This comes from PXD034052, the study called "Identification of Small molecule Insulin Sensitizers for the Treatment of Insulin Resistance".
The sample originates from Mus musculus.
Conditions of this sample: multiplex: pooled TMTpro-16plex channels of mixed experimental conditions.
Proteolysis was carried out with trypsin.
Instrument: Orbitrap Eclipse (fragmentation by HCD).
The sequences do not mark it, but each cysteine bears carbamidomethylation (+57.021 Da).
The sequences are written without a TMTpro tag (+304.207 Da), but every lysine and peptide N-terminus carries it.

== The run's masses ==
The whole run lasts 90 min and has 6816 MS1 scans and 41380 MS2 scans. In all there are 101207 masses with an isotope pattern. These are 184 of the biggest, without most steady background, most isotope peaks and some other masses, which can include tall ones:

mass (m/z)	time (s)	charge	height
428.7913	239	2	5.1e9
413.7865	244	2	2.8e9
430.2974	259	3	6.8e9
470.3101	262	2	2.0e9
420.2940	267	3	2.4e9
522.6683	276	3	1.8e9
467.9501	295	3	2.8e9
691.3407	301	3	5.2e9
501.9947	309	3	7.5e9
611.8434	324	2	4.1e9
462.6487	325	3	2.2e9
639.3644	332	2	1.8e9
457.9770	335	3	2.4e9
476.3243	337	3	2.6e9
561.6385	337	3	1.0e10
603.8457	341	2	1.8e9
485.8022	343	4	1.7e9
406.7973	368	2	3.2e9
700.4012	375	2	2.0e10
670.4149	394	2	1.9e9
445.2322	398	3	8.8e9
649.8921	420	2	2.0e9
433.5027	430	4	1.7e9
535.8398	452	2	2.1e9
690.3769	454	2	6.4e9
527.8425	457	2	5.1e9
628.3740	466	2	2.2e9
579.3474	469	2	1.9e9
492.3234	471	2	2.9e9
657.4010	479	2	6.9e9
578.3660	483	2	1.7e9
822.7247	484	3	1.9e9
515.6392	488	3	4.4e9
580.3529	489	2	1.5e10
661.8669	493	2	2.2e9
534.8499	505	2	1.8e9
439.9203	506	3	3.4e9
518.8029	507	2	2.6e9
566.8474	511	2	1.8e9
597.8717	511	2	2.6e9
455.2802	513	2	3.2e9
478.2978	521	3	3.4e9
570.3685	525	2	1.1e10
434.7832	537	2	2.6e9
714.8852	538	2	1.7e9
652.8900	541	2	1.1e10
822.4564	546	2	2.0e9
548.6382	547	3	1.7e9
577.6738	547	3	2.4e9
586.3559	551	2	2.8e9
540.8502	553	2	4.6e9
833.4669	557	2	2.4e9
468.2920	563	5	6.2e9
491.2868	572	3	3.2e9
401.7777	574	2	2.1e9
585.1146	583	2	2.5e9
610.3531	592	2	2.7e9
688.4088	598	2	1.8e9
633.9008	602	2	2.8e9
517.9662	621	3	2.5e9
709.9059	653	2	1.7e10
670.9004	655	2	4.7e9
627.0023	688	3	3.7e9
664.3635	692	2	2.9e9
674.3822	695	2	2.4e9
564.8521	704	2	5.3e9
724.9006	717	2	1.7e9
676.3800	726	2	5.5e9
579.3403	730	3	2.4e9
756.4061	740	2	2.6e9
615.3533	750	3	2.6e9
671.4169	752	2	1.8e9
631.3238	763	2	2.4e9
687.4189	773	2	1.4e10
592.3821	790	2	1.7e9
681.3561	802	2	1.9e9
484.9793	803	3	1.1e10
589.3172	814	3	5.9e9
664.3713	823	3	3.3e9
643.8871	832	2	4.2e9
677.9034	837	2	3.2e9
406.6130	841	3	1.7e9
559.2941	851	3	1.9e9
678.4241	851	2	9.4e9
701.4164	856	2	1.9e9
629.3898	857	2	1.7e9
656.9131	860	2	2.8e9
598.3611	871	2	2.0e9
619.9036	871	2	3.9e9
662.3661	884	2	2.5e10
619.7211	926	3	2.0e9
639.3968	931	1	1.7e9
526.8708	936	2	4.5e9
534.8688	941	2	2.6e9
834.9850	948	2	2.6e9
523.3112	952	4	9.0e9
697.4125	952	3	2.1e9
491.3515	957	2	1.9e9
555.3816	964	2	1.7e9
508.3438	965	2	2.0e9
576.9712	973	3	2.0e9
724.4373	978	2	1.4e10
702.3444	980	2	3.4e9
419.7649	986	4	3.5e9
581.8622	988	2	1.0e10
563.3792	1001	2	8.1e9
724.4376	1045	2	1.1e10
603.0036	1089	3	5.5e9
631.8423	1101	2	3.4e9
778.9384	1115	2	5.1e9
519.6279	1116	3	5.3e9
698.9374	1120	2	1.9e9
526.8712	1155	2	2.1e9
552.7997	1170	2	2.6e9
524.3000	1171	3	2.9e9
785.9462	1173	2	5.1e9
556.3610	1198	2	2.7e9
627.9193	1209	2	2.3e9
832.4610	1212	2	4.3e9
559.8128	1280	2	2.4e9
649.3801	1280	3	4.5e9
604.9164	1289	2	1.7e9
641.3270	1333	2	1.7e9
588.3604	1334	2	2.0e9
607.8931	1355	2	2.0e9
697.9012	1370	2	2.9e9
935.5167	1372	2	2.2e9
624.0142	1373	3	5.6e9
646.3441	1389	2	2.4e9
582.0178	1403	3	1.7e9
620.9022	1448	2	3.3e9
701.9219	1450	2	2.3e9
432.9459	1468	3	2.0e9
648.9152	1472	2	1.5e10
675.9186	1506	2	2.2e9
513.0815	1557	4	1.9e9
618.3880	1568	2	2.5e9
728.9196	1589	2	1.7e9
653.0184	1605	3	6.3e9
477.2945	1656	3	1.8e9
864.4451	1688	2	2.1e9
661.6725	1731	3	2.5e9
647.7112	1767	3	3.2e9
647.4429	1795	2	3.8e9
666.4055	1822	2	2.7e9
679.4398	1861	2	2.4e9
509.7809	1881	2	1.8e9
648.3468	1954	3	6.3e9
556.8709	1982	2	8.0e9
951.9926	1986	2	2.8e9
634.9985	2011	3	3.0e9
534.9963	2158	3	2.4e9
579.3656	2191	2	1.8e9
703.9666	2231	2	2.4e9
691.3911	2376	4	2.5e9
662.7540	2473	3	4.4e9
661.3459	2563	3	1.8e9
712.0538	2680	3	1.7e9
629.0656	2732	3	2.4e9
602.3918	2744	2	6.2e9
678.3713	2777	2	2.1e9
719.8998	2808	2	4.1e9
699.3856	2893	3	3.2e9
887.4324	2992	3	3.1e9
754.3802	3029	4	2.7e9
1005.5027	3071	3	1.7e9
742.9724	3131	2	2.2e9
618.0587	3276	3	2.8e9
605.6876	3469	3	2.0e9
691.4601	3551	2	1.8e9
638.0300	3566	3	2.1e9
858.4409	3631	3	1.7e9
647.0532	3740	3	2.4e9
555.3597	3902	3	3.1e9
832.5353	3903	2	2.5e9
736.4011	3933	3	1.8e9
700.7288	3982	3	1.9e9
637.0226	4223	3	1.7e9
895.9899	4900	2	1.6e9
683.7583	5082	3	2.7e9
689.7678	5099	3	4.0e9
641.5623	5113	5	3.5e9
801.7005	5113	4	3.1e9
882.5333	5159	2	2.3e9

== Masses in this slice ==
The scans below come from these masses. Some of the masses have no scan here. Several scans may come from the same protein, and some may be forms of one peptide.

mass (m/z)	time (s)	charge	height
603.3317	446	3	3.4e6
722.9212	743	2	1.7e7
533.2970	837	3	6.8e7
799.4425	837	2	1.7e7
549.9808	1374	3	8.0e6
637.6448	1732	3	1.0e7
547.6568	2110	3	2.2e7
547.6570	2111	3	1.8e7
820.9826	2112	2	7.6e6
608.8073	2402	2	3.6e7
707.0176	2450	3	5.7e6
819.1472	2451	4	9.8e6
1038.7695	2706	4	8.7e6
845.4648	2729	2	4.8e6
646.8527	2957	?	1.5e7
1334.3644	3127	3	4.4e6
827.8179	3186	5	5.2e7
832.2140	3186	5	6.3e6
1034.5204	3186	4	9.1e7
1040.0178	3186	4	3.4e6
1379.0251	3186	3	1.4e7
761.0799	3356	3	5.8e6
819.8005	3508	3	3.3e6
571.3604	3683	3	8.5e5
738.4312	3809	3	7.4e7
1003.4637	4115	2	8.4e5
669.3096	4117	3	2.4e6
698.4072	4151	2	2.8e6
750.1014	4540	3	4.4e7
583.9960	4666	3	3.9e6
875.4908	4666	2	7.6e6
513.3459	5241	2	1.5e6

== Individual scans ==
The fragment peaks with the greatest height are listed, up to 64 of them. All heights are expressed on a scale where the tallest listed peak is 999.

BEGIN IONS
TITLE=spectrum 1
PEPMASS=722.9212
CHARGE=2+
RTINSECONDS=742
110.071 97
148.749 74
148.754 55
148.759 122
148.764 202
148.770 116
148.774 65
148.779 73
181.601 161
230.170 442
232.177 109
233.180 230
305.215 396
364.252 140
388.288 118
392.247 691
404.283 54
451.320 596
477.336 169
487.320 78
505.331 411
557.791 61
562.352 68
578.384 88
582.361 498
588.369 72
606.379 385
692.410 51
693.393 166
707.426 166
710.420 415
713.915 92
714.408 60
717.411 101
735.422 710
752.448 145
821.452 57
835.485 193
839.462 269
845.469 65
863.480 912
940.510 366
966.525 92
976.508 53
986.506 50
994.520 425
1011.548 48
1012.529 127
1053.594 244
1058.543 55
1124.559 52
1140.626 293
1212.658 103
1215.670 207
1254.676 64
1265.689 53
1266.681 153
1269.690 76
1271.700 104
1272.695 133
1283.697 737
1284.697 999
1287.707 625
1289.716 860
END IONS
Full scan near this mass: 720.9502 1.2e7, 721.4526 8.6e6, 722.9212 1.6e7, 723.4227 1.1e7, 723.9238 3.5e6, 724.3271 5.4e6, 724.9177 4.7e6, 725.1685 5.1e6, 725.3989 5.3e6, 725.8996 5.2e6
Fragment assignments: y1 451.32, y2 582.36, y3 710.42, y4 839.46, y5 940.51, y6 1053.59, b1 392.25, b2 505.33, b3 606.38, b4 735.42, b5 863.48, b6 994.52, y3-H2O 692.41, y3-NH3 693.39, y4-H2O 821.45, b2-H2O 487.32, b3-H2O 588.37, b4-H2O 717.41, b5-H2O 845.47, b6-H2O 976.51, a1 364.25, a2 477.34, a3 578.38, a4 707.43, a5 835.49, a6 966.53, p-H2O^2 713.92, p-NH3^2 714.41, whole tag 305.22
Peptide: SLTEQMK, probability 99%

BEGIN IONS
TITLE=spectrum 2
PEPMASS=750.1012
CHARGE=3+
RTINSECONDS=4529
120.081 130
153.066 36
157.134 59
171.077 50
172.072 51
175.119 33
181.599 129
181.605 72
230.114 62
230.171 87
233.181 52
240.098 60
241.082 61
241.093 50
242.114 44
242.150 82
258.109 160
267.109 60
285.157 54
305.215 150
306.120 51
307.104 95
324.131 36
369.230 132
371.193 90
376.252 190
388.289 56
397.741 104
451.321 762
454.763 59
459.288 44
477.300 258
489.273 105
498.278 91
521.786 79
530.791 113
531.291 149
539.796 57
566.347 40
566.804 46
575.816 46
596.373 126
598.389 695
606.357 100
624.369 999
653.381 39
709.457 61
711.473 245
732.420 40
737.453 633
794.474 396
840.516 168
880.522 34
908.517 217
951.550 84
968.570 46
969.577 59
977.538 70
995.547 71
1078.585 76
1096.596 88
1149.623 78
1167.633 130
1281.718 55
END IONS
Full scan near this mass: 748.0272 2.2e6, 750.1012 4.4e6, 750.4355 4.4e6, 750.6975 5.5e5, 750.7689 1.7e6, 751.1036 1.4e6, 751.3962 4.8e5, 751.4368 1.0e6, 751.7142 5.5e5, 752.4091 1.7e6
Fragment assignments: y1 451.32, y2 598.39, y3 711.47, y4 840.52, y5 968.57, b1 376.25, b2 477.30, b3 624.37, b4 737.45, b5 794.47, b6 908.52, b7 995.55, b8 1096.60, b9 1167.63, y5-NH3 951.55, b2-H2O 459.29, b3-H2O 606.36, b7-H2O 977.54, b8-H2O 1078.59, b9-H2O 1149.62, a3 596.37, a4 709.46, a6 880.52, GN internal 172.07, QE-CO internal 230.11, QE-H2O internal 240.10, IQ internal 242.15, QE internal 258.11, IGN internal 285.16, IQE internal 371.19, F immonium 120.08, whole tag 305.22
Peptide: ATFIGNSTAIQELFK, probability 99%

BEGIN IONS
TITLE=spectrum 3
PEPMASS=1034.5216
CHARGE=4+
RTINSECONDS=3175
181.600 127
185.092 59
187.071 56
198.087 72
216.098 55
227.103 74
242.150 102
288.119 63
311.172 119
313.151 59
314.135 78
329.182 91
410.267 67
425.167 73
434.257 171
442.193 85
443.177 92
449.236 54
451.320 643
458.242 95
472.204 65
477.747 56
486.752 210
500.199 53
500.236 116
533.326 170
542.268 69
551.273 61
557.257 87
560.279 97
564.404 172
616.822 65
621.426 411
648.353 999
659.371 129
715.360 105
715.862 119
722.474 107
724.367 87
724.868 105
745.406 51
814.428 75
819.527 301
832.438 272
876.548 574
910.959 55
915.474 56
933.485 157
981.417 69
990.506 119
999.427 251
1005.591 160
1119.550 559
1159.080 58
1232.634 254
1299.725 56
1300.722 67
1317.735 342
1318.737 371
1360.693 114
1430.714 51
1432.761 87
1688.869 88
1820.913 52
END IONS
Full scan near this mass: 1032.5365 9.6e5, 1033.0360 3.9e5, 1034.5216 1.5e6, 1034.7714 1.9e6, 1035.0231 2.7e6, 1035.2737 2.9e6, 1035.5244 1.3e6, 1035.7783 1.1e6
Fragment assignments: y1 451.32, y2 564.40, y3 621.43, y4 722.47, y5 819.53, y5^2 410.27, y6 876.55, y7 1005.59, y10 1317.74, y10^2 659.37, y11 1432.76, b1 434.26, b2 533.33, b3 648.35, b4 745.41, b5 832.44, b6 933.49, b7 990.51, b8 1119.55, b9 1232.63, b10 1360.69, b13 1688.87, y10-H2O 1299.73, b5-H2O 814.43, b6-H2O 915.47, PS internal 185.09, GE internal 187.07, QS-H2O internal 198.09, QS internal 216.10, PE internal 227.10, LQ internal 242.15, TGE internal 288.12, LQS-H2O internal 311.17, PSQ internal 313.15, PES internal 314.14, LQS internal 329.18, PSQE internal 442.19, PESE internal 443.18, PSTGE internal 472.20, PESEG internal 500.20, PSSLD internal 500.24, y10-H2O 13C 1300.72, y10 13C 1318.74
Peptide: EVDPSTGELQSLQMPESEGPSSLDPSQEGPTGLK, probability 99%

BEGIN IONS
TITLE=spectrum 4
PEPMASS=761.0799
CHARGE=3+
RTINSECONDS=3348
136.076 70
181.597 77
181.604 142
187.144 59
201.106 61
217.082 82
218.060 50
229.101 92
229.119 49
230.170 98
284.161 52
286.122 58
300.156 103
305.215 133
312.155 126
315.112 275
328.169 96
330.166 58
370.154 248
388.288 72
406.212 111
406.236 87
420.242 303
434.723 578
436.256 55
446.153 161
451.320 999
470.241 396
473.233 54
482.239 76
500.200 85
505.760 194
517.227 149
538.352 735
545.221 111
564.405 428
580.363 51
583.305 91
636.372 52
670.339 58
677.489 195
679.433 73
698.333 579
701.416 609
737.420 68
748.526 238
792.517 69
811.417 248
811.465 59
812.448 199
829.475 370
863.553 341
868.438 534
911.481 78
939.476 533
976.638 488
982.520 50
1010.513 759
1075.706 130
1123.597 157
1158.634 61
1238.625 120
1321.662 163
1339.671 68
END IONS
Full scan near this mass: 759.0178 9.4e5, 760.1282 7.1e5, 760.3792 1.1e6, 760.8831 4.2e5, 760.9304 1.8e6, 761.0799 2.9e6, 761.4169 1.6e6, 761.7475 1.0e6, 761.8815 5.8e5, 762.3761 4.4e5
Fragment assignments: y1 451.32, y2 538.35, y3 701.42, y4 829.48, y7 1158.63, b1 420.24, b2 583.31, b3 698.33, b4 811.42, b5 868.44, b6 939.48, b7 1010.51, b8 1123.60, b9 1238.63, b10 1339.67, y4-H2O 811.47, y4-NH3 812.45, y4-H2O^2 406.24, b10-H2O 1321.66, a3 670.34, a6 911.48, a7 982.52, DT internal 217.08, DI internal 229.12, ALD internal 300.16, LDT-H2O internal 312.16, LDT internal 330.17, Y immonium 136.08, whole tag 305.22
Peptide: N(deam)YDIGAALDTIQYSK, probability 99%

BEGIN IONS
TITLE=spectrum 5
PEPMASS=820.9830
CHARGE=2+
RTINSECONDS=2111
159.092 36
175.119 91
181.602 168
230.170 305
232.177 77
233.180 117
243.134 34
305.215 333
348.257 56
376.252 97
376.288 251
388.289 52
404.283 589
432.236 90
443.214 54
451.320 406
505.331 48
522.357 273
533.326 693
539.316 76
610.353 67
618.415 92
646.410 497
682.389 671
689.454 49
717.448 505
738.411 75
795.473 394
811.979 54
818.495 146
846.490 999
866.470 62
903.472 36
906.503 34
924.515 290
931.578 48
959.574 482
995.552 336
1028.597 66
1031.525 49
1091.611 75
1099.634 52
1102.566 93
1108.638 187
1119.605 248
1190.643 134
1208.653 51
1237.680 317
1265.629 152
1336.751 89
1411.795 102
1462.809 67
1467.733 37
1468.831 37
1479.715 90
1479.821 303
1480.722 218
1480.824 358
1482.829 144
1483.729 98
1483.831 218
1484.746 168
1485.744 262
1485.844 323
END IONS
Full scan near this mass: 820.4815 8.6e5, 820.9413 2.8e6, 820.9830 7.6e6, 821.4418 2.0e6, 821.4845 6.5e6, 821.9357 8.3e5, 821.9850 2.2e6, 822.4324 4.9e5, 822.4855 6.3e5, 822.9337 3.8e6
Fragment assignments: y1 451.32, y2 522.36, y3 682.39, y4 795.47, y5 924.52, y6 995.55, y7 1108.64, y8 1237.68, b1 404.28, b2 533.33, b3 646.41, b4 717.45, b5 846.49, b6 959.57, b7 1119.61, b8 1190.64, y5-H2O 906.50, y7-NH3 1091.61, a1 376.29, a2 505.33, a3 618.42, a4 689.45, a5 818.50, a6 931.58, p-H2O^2 811.98, EL internal 243.13, ELAE internal 443.21, whole tag 305.22
Peptide: VELAEICAK, probability 99%

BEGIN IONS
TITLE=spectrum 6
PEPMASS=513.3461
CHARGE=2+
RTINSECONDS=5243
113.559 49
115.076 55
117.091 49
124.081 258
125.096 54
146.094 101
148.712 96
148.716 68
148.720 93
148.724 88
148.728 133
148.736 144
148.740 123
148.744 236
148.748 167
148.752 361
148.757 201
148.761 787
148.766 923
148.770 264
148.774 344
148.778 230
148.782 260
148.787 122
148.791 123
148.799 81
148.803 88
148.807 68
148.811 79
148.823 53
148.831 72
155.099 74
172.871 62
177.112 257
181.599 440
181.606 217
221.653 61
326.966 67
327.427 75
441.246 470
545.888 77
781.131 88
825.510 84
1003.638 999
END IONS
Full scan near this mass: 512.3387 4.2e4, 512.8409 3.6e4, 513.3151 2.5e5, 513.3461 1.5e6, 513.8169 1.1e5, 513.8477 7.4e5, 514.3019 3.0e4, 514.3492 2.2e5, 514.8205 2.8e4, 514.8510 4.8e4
Fragment assignments: none
Peptide: no reliable match

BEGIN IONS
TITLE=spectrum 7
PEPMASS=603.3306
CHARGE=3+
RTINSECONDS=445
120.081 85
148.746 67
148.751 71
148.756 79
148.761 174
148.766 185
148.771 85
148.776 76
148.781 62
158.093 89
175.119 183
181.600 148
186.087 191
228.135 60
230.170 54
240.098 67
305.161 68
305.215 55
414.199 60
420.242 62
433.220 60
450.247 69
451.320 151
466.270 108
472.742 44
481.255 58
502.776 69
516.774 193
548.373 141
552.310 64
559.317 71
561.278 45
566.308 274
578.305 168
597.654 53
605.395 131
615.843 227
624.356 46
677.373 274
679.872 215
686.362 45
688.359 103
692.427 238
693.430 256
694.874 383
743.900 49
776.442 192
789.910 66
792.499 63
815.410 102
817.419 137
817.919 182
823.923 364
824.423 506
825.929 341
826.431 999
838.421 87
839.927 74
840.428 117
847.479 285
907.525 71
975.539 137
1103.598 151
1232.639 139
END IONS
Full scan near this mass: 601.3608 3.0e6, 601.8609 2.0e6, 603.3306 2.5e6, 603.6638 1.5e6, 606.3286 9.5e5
Fragment assignments: y1 175.12, y3 450.25, y4 578.31, y5 677.37, y6 776.44, y7 847.48, y8 975.54, y9 1103.60, y10 1232.64, y11^2 694.87, b1 420.24, b5^2 481.26, b6^2 516.77, b7^2 566.31, b8^2 615.84, b9^2 679.87, b10^2 743.90, y1-NH3 158.09, y2-NH3 305.16, y3-NH3 433.22, y4-NH3 561.28, y11-NH3^2 686.36, b2-NH3 559.32, b3-NH3 688.36, b5-NH3^2 472.74, p-NH3^3 597.65, VQ internal 228.14, F immonium 120.08, whole tag 305.22
Peptide: DREQQAVVQQFR, probability 99%

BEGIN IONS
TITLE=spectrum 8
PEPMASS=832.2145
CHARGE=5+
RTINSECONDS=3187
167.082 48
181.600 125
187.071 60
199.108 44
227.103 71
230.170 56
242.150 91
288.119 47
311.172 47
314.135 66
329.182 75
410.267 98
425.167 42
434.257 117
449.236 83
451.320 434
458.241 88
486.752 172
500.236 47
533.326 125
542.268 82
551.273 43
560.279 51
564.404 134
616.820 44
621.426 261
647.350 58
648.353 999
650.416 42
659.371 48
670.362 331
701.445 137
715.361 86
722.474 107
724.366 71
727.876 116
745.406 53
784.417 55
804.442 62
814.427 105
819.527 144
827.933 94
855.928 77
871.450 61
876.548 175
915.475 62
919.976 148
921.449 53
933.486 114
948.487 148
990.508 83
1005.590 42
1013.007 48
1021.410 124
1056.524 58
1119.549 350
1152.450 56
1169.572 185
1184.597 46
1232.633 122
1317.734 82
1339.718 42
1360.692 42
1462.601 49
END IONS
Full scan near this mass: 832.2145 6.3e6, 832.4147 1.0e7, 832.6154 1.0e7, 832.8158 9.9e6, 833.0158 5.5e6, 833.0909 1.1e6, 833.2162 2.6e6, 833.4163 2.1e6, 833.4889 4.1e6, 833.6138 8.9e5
Compared with scan 3, the neutral mass is about 21.98 Da heavier. Recurring here: that scan's y3, y4, y5, y5^2, y6, y7, y10 and y10^2.
Fragment assignments: y1 451.32, y2 564.40, y3 621.43, y4 722.47, y5 819.53, y5^2 410.27, y6 876.55, y7 1005.59, y10 1317.73, y10^2 659.37, y11^2 727.88, y12^2 784.42, y13^2 827.93, y14^2 871.45, y15^2 919.98, y16^2 948.49, y17^2 1013.01, y18^2 1056.52, y20^2 1169.57, b1 434.26, b2 533.33, b3 648.35, b4 745.41, b6 933.49, b7 990.51, b8 1119.55, b9 1232.63, b10 1360.69, b5-H2O 814.43, b6-H2O 915.48, GE internal 187.07, PT internal 199.11, PE internal 227.10, LQ internal 242.15, TGE internal 288.12, LQS-H2O internal 311.17, PES internal 314.14, LQS internal 329.18, SSLD(na) internal 425.17
Peptide: EVDPSTGELQSLQMPESEGPSSLDPSQEGPTGLK with a sodium ion in place of a proton (+21.982 Da) (unlocalised), probability 90%

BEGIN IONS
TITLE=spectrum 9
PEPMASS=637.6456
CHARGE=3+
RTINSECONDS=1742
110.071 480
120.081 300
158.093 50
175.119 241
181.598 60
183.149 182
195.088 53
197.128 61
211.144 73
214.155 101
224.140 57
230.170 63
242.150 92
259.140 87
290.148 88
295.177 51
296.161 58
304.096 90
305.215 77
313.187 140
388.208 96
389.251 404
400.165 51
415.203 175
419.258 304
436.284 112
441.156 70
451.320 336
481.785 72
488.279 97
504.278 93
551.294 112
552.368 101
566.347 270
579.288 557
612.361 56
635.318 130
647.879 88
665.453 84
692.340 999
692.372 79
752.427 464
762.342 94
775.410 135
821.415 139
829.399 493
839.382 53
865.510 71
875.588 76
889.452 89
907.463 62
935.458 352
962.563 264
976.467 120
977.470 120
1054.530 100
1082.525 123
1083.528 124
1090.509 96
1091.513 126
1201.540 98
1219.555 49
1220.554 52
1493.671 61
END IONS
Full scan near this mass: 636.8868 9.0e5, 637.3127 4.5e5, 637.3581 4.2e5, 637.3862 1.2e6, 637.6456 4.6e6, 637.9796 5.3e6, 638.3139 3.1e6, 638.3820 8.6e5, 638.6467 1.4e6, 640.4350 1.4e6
Fragment assignments: y1 175.12, y3 389.25, y4 504.28, y5 635.32, y6 692.34, y7 829.40, y7^2 415.20, y8 976.47, y9 1090.51, y10 1219.56, b1 419.26, b2 579.29, b3 692.37, b4 821.42, b5 935.46, b6 1082.53, y1-NH3 158.09, y2-NH3 259.14, y10-H2O 1201.54, a2 551.29, a5 907.46, a6 1054.53, HG internal 195.09, GMD internal 304.10, HGMD internal 441.16, H immonium 110.07, F immonium 120.08, whole tag 305.22, y8 13C 977.47, b6 13C 1083.53, y9 13C 1091.51, y10 13C 1220.55
Peptide: NCLT(fo)NFHGMDLTR, probability 90%

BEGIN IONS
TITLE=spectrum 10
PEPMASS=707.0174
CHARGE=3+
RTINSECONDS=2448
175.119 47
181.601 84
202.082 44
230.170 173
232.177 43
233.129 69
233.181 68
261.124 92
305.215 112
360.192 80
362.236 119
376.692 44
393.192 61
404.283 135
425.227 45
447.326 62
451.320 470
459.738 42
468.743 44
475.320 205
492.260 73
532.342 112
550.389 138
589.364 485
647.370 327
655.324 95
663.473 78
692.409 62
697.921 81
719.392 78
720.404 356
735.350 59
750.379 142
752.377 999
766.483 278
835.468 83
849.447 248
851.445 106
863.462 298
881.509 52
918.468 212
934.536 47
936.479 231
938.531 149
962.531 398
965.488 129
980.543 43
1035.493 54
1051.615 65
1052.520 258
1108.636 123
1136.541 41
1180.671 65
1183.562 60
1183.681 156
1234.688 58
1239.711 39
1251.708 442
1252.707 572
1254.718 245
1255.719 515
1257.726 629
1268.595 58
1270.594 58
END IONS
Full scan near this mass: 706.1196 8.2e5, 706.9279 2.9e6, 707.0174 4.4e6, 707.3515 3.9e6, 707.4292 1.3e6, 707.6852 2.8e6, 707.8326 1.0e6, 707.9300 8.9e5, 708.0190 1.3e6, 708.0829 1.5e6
Fragment assignments: y1 175.12, y3 393.19, y4 492.26, y5 655.32, y6 752.38, y6^2 376.69, y7 851.45, y8 965.49, y9 1052.52, y10 1183.56, y11 1270.59, b1 404.28, b2 475.32, b3 532.34, b4 589.36, b5 720.40, b6 849.45, b7 936.48, b10 1268.60, y6-NH3 735.35, y9-NH3 1035.49, b7-H2O 918.47, b9-H2O 1136.54, a2 447.33, a5 692.41, VPY internal 360.19, whole tag 305.22
Peptide: VAGGMESMSNVPYVMSR, probability 99%

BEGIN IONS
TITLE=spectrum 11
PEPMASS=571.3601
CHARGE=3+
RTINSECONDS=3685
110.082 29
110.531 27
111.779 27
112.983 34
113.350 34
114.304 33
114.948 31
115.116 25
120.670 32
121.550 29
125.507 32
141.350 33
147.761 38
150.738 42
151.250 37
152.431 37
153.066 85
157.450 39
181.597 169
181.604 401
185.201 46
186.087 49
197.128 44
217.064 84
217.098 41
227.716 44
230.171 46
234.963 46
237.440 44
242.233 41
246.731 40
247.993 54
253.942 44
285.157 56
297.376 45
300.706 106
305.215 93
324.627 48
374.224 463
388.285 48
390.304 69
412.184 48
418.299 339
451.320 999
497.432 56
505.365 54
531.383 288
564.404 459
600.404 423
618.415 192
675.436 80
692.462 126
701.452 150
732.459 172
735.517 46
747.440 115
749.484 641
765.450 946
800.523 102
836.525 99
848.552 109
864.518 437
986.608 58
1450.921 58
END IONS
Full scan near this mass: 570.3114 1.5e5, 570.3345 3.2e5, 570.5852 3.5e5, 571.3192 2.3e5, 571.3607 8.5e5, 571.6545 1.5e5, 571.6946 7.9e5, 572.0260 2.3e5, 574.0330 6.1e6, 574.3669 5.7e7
Fragment assignments: y1 451.32, y2 564.40, y3 692.46, y4 749.48, y5 848.55, b1 418.30, b2 531.38, b3 618.42, b4 765.45, b5 864.52, y3-NH3 675.44, y4-NH3 732.46, b3-H2O 600.40, b4-CH4SO 701.45, b4-H2O 747.44, b5-CH4SO 800.52, a1 390.30, a5 836.53, GQ internal 186.09, VGQ internal 285.16, whole tag 305.22
Peptide: IISM(ox)VVGQLK, probability 99%

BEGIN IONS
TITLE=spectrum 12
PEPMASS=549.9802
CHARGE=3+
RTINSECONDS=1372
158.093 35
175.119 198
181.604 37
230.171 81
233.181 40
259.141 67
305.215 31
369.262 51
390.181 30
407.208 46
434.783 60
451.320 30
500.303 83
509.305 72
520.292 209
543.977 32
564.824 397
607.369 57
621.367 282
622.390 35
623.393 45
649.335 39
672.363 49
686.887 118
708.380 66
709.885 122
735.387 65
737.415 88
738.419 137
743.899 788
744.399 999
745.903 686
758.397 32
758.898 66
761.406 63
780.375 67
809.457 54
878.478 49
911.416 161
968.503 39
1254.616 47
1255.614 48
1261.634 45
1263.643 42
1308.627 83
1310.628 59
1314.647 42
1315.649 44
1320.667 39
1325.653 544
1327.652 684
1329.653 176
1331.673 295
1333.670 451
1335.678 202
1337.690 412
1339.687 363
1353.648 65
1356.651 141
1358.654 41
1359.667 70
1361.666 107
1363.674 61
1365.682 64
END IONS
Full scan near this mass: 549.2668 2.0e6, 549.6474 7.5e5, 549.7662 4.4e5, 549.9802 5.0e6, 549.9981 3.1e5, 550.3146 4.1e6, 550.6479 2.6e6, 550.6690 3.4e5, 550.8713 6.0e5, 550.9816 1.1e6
Fragment assignments: y1 175.12, y3 407.21, y4 520.29, y5 649.34, y6 780.38, y7 911.42, b1^2 369.26, b2^2 434.78, b3^2 500.30, b4^2 564.82, b5^2 621.37, b6^2 686.89, b7^2 737.42, y1-NH3 158.09, y2-NH3 259.14, y3-NH3 390.18, p-H2O^3 543.98, whole tag 305.22
Peptide: KMMEIMTR, probability 99%

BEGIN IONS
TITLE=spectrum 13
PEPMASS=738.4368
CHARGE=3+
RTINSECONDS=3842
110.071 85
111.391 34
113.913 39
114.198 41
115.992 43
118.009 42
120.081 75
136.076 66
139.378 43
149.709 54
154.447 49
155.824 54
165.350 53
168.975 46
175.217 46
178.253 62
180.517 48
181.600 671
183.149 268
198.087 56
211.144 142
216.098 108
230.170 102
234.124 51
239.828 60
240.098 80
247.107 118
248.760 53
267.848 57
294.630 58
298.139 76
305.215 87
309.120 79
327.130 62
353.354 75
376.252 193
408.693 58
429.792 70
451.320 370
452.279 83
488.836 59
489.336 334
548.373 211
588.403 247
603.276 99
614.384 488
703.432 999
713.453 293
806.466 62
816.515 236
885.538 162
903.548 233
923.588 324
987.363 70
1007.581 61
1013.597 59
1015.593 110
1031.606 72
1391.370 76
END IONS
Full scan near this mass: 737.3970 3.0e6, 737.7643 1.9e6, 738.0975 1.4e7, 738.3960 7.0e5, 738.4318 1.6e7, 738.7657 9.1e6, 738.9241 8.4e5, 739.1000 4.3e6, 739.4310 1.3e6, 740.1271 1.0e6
Fragment assignments: y1 451.32, y2 614.38, y3 713.45, y5 923.59, b1 376.25, b2 489.34, b3 588.40, b4 703.43, b5 816.52, b6 903.55, b7 1031.61, b6-H2O 885.54, b7-H2O 1013.60, PI-CO internal 183.15, SQ-H2O internal 198.09, PI internal 211.14, SQ internal 216.10, Y immonium 136.08, whole tag 305.22
Peptide: ALVDISQQMPIVYK, probability 99%

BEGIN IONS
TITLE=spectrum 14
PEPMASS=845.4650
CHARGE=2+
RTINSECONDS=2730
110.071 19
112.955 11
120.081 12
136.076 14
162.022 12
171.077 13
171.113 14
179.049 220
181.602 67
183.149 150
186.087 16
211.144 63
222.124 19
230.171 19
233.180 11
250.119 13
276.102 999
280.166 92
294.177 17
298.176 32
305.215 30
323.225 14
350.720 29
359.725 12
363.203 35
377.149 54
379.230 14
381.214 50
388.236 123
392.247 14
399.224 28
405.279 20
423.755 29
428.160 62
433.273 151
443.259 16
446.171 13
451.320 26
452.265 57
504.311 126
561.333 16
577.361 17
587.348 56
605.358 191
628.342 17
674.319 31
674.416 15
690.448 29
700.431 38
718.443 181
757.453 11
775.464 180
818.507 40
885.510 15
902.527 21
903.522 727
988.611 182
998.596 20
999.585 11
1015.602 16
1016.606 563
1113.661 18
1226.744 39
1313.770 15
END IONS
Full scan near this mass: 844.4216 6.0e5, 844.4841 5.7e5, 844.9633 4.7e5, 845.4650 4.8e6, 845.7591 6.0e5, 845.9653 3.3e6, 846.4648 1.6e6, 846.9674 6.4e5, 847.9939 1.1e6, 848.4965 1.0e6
Fragment assignments: y1 179.05, y2 276.10, y3 377.15, y6 674.32, b1 433.27, b2 504.31, b3 605.36, b4 718.44, b5 775.46, b7 903.52, b8 1016.61, b9 1113.66, b10 1226.74, b11 1313.77, y4-H2O 446.17, b3-H2O 587.35, b4-H2O 700.43, b5-H2O 757.45, b7-H2O 885.51, b8-H2O 998.60, b8-NH3 999.59, a1 405.28, a3 577.36, a4 690.45, a8 988.61, LG internal 171.11, LP-CO internal 183.15, GAG internal 186.09, LP internal 211.14, PIS-H2O internal 280.17, PIS internal 298.18, PIST internal 399.22, whole tag 305.22
Peptide: QATLGAGLPISTPC, probability 99%

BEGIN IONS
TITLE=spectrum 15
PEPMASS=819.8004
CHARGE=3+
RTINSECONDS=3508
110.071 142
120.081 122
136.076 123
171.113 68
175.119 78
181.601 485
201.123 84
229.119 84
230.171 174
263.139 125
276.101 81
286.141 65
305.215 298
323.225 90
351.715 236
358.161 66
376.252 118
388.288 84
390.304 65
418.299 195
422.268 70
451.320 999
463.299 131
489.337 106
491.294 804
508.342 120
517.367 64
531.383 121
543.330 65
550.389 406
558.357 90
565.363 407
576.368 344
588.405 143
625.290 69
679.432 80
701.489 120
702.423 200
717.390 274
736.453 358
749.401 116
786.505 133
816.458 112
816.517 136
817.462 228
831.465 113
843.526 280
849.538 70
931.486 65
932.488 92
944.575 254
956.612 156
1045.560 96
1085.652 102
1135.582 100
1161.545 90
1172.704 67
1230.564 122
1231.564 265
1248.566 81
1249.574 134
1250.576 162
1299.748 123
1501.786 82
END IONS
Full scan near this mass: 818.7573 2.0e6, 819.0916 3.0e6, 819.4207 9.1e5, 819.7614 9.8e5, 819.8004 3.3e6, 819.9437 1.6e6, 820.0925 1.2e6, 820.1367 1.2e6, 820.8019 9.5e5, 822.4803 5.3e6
Fragment assignments: y1 451.32, y2 508.34, y3 565.36, y4 702.42, y4^2 351.72, y5 831.47, y7 1045.56, y11 1501.79, b1 376.25, b2 489.34, b3 576.37, b5 786.51, b6 843.53, b7 956.61, b8 1085.65, b10 1299.75, b3-H2O 558.36, H immonium 110.07, whole tag 305.22
Peptide: ALSPLGIEVDIDVEHGGK, probability 99%

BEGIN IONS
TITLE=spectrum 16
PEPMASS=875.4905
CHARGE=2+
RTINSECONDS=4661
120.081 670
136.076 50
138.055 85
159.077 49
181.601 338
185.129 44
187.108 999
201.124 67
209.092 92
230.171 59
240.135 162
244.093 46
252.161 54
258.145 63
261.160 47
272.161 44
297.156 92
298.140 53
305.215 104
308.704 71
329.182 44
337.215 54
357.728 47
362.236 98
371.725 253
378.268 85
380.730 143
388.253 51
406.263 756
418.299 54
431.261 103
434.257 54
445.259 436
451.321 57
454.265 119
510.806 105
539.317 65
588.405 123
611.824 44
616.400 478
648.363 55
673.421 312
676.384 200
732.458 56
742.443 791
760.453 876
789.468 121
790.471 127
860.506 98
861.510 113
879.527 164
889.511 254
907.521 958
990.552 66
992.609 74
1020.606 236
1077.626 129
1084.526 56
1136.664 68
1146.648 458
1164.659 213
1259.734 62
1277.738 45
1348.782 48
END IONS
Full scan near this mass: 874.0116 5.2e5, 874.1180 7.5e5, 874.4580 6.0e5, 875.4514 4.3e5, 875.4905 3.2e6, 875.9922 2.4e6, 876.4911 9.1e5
Fragment assignments: y2 187.11, b1 406.26, b3 616.40, b4 673.42, b5 760.45, b6 907.52, b7 1020.61, b8 1077.63, b9 1164.66, b10 1277.74, b11 1348.78, y3-H2O 297.16, y3-NH3 298.14, b5-H2O 742.44, b6-H2O 889.51, b9-H2O 1146.65, b10-H2O 1259.73, a1 378.27, a3 588.41, a5 732.46, a6 879.53, a7 992.61, a9 1136.66, AS internal 159.08, LA internal 185.13, SL internal 201.12, IGS-H2O internal 240.14, IGS internal 258.15, FL internal 261.16, SLA internal 272.16, GSLA internal 329.18, F immonium 120.08, whole tag 305.22
Peptide: TPIGSFLGSLASQPA, probability 99%

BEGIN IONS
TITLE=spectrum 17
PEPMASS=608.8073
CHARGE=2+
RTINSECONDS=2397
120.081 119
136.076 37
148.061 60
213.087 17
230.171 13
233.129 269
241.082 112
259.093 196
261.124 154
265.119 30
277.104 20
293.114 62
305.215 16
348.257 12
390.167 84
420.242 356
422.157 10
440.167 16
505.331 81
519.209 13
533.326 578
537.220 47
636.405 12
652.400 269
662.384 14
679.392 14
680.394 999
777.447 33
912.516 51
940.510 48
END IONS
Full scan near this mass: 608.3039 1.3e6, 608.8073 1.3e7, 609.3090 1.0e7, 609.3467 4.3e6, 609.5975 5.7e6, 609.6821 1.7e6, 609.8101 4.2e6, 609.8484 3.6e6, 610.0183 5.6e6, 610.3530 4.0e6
Fragment assignments: y1 148.06, y2 277.10, y3 440.17, y4 537.22, b1 420.24, b2 533.33, b3 680.39, b4 777.45, b5 940.51, y2-H2O 259.09, y3-H2O 422.16, y4-H2O 519.21, b3-H2O 662.38, a2 505.33, a3 652.40, a5 912.52, PY-CO internal 233.13, PY internal 261.12, YE-CO internal 265.12, YE internal 293.11, PYE internal 390.17, F immonium 120.08, Y immonium 136.08, whole tag 305.22
Peptide: DLFPYEE, probability 99%

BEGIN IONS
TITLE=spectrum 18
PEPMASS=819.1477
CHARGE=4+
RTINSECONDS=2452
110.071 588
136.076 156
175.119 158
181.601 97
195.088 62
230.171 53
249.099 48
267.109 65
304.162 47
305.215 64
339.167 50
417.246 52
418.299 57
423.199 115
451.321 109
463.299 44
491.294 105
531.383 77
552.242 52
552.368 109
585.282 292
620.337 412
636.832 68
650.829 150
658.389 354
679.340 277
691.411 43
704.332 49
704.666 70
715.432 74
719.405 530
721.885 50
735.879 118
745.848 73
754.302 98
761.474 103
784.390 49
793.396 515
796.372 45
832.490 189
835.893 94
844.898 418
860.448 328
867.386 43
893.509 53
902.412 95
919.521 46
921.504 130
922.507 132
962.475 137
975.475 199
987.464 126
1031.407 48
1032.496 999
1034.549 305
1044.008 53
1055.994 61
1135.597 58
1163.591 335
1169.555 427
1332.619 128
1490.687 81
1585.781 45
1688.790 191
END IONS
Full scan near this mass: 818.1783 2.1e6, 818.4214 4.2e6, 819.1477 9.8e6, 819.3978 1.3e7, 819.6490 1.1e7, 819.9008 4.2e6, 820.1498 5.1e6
Fragment assignments: y1 175.12, y2 304.16, y3 417.25, y5 658.39, y7 860.45, y8 975.48, y9 1032.50, y10 1169.56, y10^2 585.28, y11 1332.62, y13 1490.69, y13^2 745.85, y14^2 796.37, y15 1688.79, y15^2 844.90, y16^2 902.41, y18^2 987.46, y19^2 1055.99, y19^3 704.33, b1 491.29, b2 620.34, b3 719.41, b4 832.49, b5 919.52, b6 1034.55, b7 1163.59, b8^2 650.83, b9^2 679.34, b10^2 735.88, b11 1585.78, b11^2 793.40, y15-H2O^2 835.89, b11-H2O^2 784.39, b15-H2O^2 962.48, b16-H2O^2 1044.01, a1 463.30, a3 691.41, a7 1135.60, HG internal 195.09, EH-H2O internal 249.10, EH internal 267.11, HGID internal 423.20, H immonium 110.07, Y immonium 136.08, whole tag 305.22, y19^3 13C 704.67
Peptide: WEVISDEHGIDPTGTYHGDSDLQLER, probability 99%

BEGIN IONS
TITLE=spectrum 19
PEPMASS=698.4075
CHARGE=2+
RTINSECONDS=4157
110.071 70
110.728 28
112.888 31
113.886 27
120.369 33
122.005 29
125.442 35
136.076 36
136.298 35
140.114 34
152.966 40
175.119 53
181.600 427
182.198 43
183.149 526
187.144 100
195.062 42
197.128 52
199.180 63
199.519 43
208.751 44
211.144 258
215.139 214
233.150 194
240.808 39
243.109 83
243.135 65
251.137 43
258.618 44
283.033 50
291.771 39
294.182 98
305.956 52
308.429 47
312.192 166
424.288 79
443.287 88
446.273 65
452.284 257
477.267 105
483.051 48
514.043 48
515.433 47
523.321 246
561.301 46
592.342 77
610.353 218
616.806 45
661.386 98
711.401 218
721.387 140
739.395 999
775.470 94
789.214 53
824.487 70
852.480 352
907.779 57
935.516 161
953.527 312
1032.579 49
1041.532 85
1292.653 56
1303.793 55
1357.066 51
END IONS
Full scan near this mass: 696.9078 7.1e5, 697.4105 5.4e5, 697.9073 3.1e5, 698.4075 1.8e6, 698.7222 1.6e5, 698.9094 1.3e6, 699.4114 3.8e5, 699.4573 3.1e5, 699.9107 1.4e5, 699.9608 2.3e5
Fragment assignments: y2 233.15, y4 443.29, b1 452.28, b2 523.32, b3 610.35, b4 739.40, b5 852.48, b6 953.53, y2-H2O 215.14, b3-H2O 592.34, b4-H2O 721.39, b6-H2O 935.52, b7-H2O 1032.58, a1 424.29, a4 711.40, a5 824.49, PI-CO internal 183.15, PI internal 211.14, EI internal 243.14, ITP-H2O internal 294.18, ITP internal 312.19
Peptide: FASEITPITI, probability 99%

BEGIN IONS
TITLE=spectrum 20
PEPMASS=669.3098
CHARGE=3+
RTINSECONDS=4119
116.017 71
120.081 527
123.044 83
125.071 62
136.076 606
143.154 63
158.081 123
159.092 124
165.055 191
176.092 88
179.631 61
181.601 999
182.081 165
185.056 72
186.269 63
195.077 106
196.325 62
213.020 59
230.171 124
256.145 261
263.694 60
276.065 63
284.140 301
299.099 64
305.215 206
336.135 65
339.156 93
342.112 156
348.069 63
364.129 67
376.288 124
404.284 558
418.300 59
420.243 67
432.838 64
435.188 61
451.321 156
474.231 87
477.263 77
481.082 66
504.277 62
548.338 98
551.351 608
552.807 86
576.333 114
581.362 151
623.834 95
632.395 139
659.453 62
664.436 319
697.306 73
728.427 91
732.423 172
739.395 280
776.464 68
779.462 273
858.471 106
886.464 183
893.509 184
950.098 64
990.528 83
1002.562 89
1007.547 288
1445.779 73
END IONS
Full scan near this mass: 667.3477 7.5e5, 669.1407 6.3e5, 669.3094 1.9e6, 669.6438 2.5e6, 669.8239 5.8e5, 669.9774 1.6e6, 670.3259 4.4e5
Fragment assignments: y1 182.08, y2 342.11, b1 404.28, b2 551.35, b3 664.44, b4 779.46, b5 893.51, b6 1007.55, b6-NH3 990.53, a1 376.29, F immonium 120.08, Y immonium 136.08, W immonium 159.09, whole tag 305.22
Peptide: VFLDNNPWVCDCY, probability 99%

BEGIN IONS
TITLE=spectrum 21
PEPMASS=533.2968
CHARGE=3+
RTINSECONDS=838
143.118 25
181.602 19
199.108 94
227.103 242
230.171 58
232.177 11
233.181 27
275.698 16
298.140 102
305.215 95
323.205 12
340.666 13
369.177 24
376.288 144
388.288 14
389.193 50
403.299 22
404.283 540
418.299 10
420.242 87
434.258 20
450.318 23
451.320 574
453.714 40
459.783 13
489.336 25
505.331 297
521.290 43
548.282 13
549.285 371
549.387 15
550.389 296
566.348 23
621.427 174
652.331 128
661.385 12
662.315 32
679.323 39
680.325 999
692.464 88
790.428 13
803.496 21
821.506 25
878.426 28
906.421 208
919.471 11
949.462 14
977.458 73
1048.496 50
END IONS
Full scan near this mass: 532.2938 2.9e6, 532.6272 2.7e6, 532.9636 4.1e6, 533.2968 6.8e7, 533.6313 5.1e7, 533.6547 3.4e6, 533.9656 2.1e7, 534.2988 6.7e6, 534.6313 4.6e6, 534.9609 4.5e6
Fragment assignments: y1 451.32, y2 550.39, y2^2 275.70, y3 621.43, y4 692.46, y5 821.51, y6^2 459.78, b1 420.24, b2 549.29, b3 680.33, b5 906.42, b6 977.46, b7 1048.50, y5-H2O 803.50, b3-H2O 662.32, a2 521.29, a3 652.33, a5 878.43, a6 949.46, PE-CO internal 199.11, PE internal 227.10, PEA internal 298.14, PEAA internal 369.18, whole tag 305.22
Peptide: DEMPEAAVK, probability 99%

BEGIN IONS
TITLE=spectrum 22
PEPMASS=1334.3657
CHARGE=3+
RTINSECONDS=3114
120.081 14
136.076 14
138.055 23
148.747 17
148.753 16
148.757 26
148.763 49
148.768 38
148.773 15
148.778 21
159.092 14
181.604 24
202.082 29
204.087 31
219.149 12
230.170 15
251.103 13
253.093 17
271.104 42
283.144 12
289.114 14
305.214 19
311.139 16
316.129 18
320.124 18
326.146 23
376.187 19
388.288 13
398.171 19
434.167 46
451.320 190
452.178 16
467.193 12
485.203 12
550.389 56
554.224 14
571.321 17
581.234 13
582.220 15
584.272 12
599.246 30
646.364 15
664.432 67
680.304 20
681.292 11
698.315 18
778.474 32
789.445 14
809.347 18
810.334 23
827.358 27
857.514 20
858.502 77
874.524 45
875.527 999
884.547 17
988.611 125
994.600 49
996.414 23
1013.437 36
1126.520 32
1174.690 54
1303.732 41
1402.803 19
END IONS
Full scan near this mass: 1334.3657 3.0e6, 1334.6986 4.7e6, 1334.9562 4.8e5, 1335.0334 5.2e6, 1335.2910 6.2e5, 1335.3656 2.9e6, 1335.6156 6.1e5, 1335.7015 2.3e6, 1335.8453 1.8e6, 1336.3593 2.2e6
Fragment assignments: y1 451.32, y2 550.39, y3 664.43, y4 778.47, y5 875.53, y6 988.61, y7 1174.69, y8 1303.73, y9 1402.80, y5-NH3 858.50, SY internal 251.10, YF-CO internal 283.14, YF internal 311.14, EW internal 316.13, PNN internal 326.15, FVE internal 376.19, SYF internal 398.17, SSYF internal 485.20, F immonium 120.08, Y immonium 136.08, W immonium 159.09, whole tag 305.21
Peptide: EVDEQM(ox)LSVQSKN(deam)SSYFVEWIPNNVK at M+1, probability 55%; or EVDEQM(ox)LSVQ(deam)SKNSSYFVEWIPNNVK at M+1, probability 15%; or EVDEQ(deam)M(ox)LSVQSKNSSYFVEWIPNNVK at M+1, probability 10%; or something unlisted, probability 20%

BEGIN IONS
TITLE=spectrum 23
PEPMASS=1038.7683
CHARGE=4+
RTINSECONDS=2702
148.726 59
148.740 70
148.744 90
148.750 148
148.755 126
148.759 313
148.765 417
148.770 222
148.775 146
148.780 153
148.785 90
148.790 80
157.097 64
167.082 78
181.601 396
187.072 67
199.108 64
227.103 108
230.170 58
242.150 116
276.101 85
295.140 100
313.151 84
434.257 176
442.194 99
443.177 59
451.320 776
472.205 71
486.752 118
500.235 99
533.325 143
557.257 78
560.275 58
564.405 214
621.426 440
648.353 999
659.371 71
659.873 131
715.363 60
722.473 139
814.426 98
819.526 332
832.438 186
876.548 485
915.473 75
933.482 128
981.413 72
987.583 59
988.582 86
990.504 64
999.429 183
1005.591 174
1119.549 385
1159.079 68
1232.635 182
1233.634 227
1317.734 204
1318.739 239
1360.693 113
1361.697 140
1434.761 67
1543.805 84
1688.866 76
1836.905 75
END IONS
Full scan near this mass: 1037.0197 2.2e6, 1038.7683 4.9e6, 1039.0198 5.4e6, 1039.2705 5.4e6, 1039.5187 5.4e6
Fragment assignments: y1 451.32, y2 564.41, y3 621.43, y4 722.47, y5 819.53, y6 876.55, y7 1005.59, y10 1317.73, y10^2 659.37, b1 434.26, b2 533.33, b3 648.35, b5 832.44, b6 933.48, b7 990.50, b8 1119.55, b9 1232.64, b10 1360.69, b13 1688.87, y7-H2O 987.58, b5-H2O 814.43, b6-H2O 915.47, GE internal 187.07, PT internal 199.11, PE internal 227.10, LQ internal 242.15, QM(ox) internal 276.10, PSQ-H2O internal 295.14, PSQ internal 313.15, PSQE internal 442.19, PESE internal 443.18, PSTGE internal 472.21, PSSLD internal 500.24, y10^2 13C 659.87, y7-H2O 13C 988.58, b9 13C 1233.63, y10 13C 1318.74, b10 13C 1361.70
Peptide: EVDPSTGELQSLQM(ox)PESEGPSSLDPSQEGPTGLK at M+1, probability 90%

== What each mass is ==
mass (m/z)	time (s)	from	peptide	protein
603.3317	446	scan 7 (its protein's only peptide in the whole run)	DREQQAVVQQFR	Tsen54 (rests on one peptide)
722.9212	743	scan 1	SLTEQMK	Sqstm1
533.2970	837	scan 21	DEMPEAAVK	Hdgf
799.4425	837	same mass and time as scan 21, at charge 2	DEMPEAAVK	Hdgf
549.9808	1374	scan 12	KMMEIMTR	Rps3a
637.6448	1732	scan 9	NCLT(fo)NFHGMDLTR	Rps3a
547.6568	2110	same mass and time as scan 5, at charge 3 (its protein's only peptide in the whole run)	VELAEICAK	Galk2 (rests on one peptide)
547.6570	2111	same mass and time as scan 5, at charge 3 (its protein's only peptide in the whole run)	VELAEICAK	Galk2 (rests on one peptide)
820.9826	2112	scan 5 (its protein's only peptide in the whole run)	VELAEICAK	Galk2 (rests on one peptide)
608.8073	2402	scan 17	DLFPYEE	Hdgf
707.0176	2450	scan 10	VAGGMESMSNVPYVMSR	Acat1
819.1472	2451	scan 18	WEVISDEHGIDPTGTYHGDSDLQLER	Tubb4a (or a close relative)
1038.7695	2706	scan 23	EVDPSTGELQSLQM(ox)PESEGPSSLDPSQEGPTGLK at M+1	Sqstm1
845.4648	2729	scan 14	QATLGAGLPISTPC	Acat1
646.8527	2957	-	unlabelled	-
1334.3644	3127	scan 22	EVDEQM(ox)LSVQSKN(deam)SSYFVEWIPNNVK at M+1 (uncertain)	Tubb4a
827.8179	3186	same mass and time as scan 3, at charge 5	EVDPSTGELQSLQMPESEGPSSLDPSQEGPTGLK	Sqstm1
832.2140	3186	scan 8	EVDPSTGELQSLQMPESEGPSSLDPSQEGPTGLK with a sodium ion in place of a proton (+21.982 Da); the site is not settled	Sqstm1
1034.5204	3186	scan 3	EVDPSTGELQSLQMPESEGPSSLDPSQEGPTGLK	Sqstm1
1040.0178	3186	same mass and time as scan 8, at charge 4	EVDPSTGELQSLQMPESEGPSSLDPSQEGPTGLK with a sodium ion in place of a proton (+21.982 Da) (unlocalised)	Sqstm1
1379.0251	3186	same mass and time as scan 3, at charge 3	EVDPSTGELQSLQMPESEGPSSLDPSQEGPTGLK	Sqstm1
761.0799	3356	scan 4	N(deam)YDIGAALDTIQYSK	Sqstm1
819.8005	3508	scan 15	ALSPLGIEVDIDVEHGGK	Sqstm1
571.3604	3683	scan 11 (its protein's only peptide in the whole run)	IISM(ox)VVGQLK	Nutf2 (rests on one peptide)
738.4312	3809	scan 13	ALVDISQQMPIVYK	Atrn
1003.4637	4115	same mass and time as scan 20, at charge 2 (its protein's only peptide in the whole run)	VFLDNNPWVCDCY	Tpbg (rests on one peptide)
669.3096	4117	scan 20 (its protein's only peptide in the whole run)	VFLDNNPWVCDCY	Tpbg (rests on one peptide)
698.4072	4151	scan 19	FASEITPITI	Acat1
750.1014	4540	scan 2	ATFIGNSTAIQELFK	Tubb4a (or a close relative)
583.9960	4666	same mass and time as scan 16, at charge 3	TPIGSFLGSLASQPA	Acat1
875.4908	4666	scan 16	TPIGSFLGSLASQPA	Acat1
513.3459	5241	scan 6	unlabelled	-

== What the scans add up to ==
- Scans 1, 3, 4, 8, 15 and 23: 4 peptides of Sequestosome-1 (Sqstm1, Q64337). These scans cover residues 247-264, 308-314, 347-380 and 423-437 of its 442 residues.
- Scans 2, 18 and 22: 3 peptides of Tubulin beta-4A chain (Tubb4a, Q9D6F9). These scans cover residues 21-46, 325-350 and 365-379 of its 444 residues. 2 of the peptides could also come from a close relative.
- Scans 9 and 12: 2 peptides of Small ribosomal subunit protein eS1 (Rps3a, P97351). These scans cover residues 95-107 and 167-174 of its 264 residues.
- Scans 10, 14, 16 and 19: 4 peptides of Acetyl-CoA acetyltransferase, mitochondrial (Acat1, Q8QZT1). These scans cover residues 47-61, 103-116, 146-162 and 228-237 of its 424 residues.
- Scans 17 and 21: 2 peptides of Hepatoma-derived growth factor (Hdgf, P51859). These scans cover residues 31-39 and 62-68 of its 237 residues.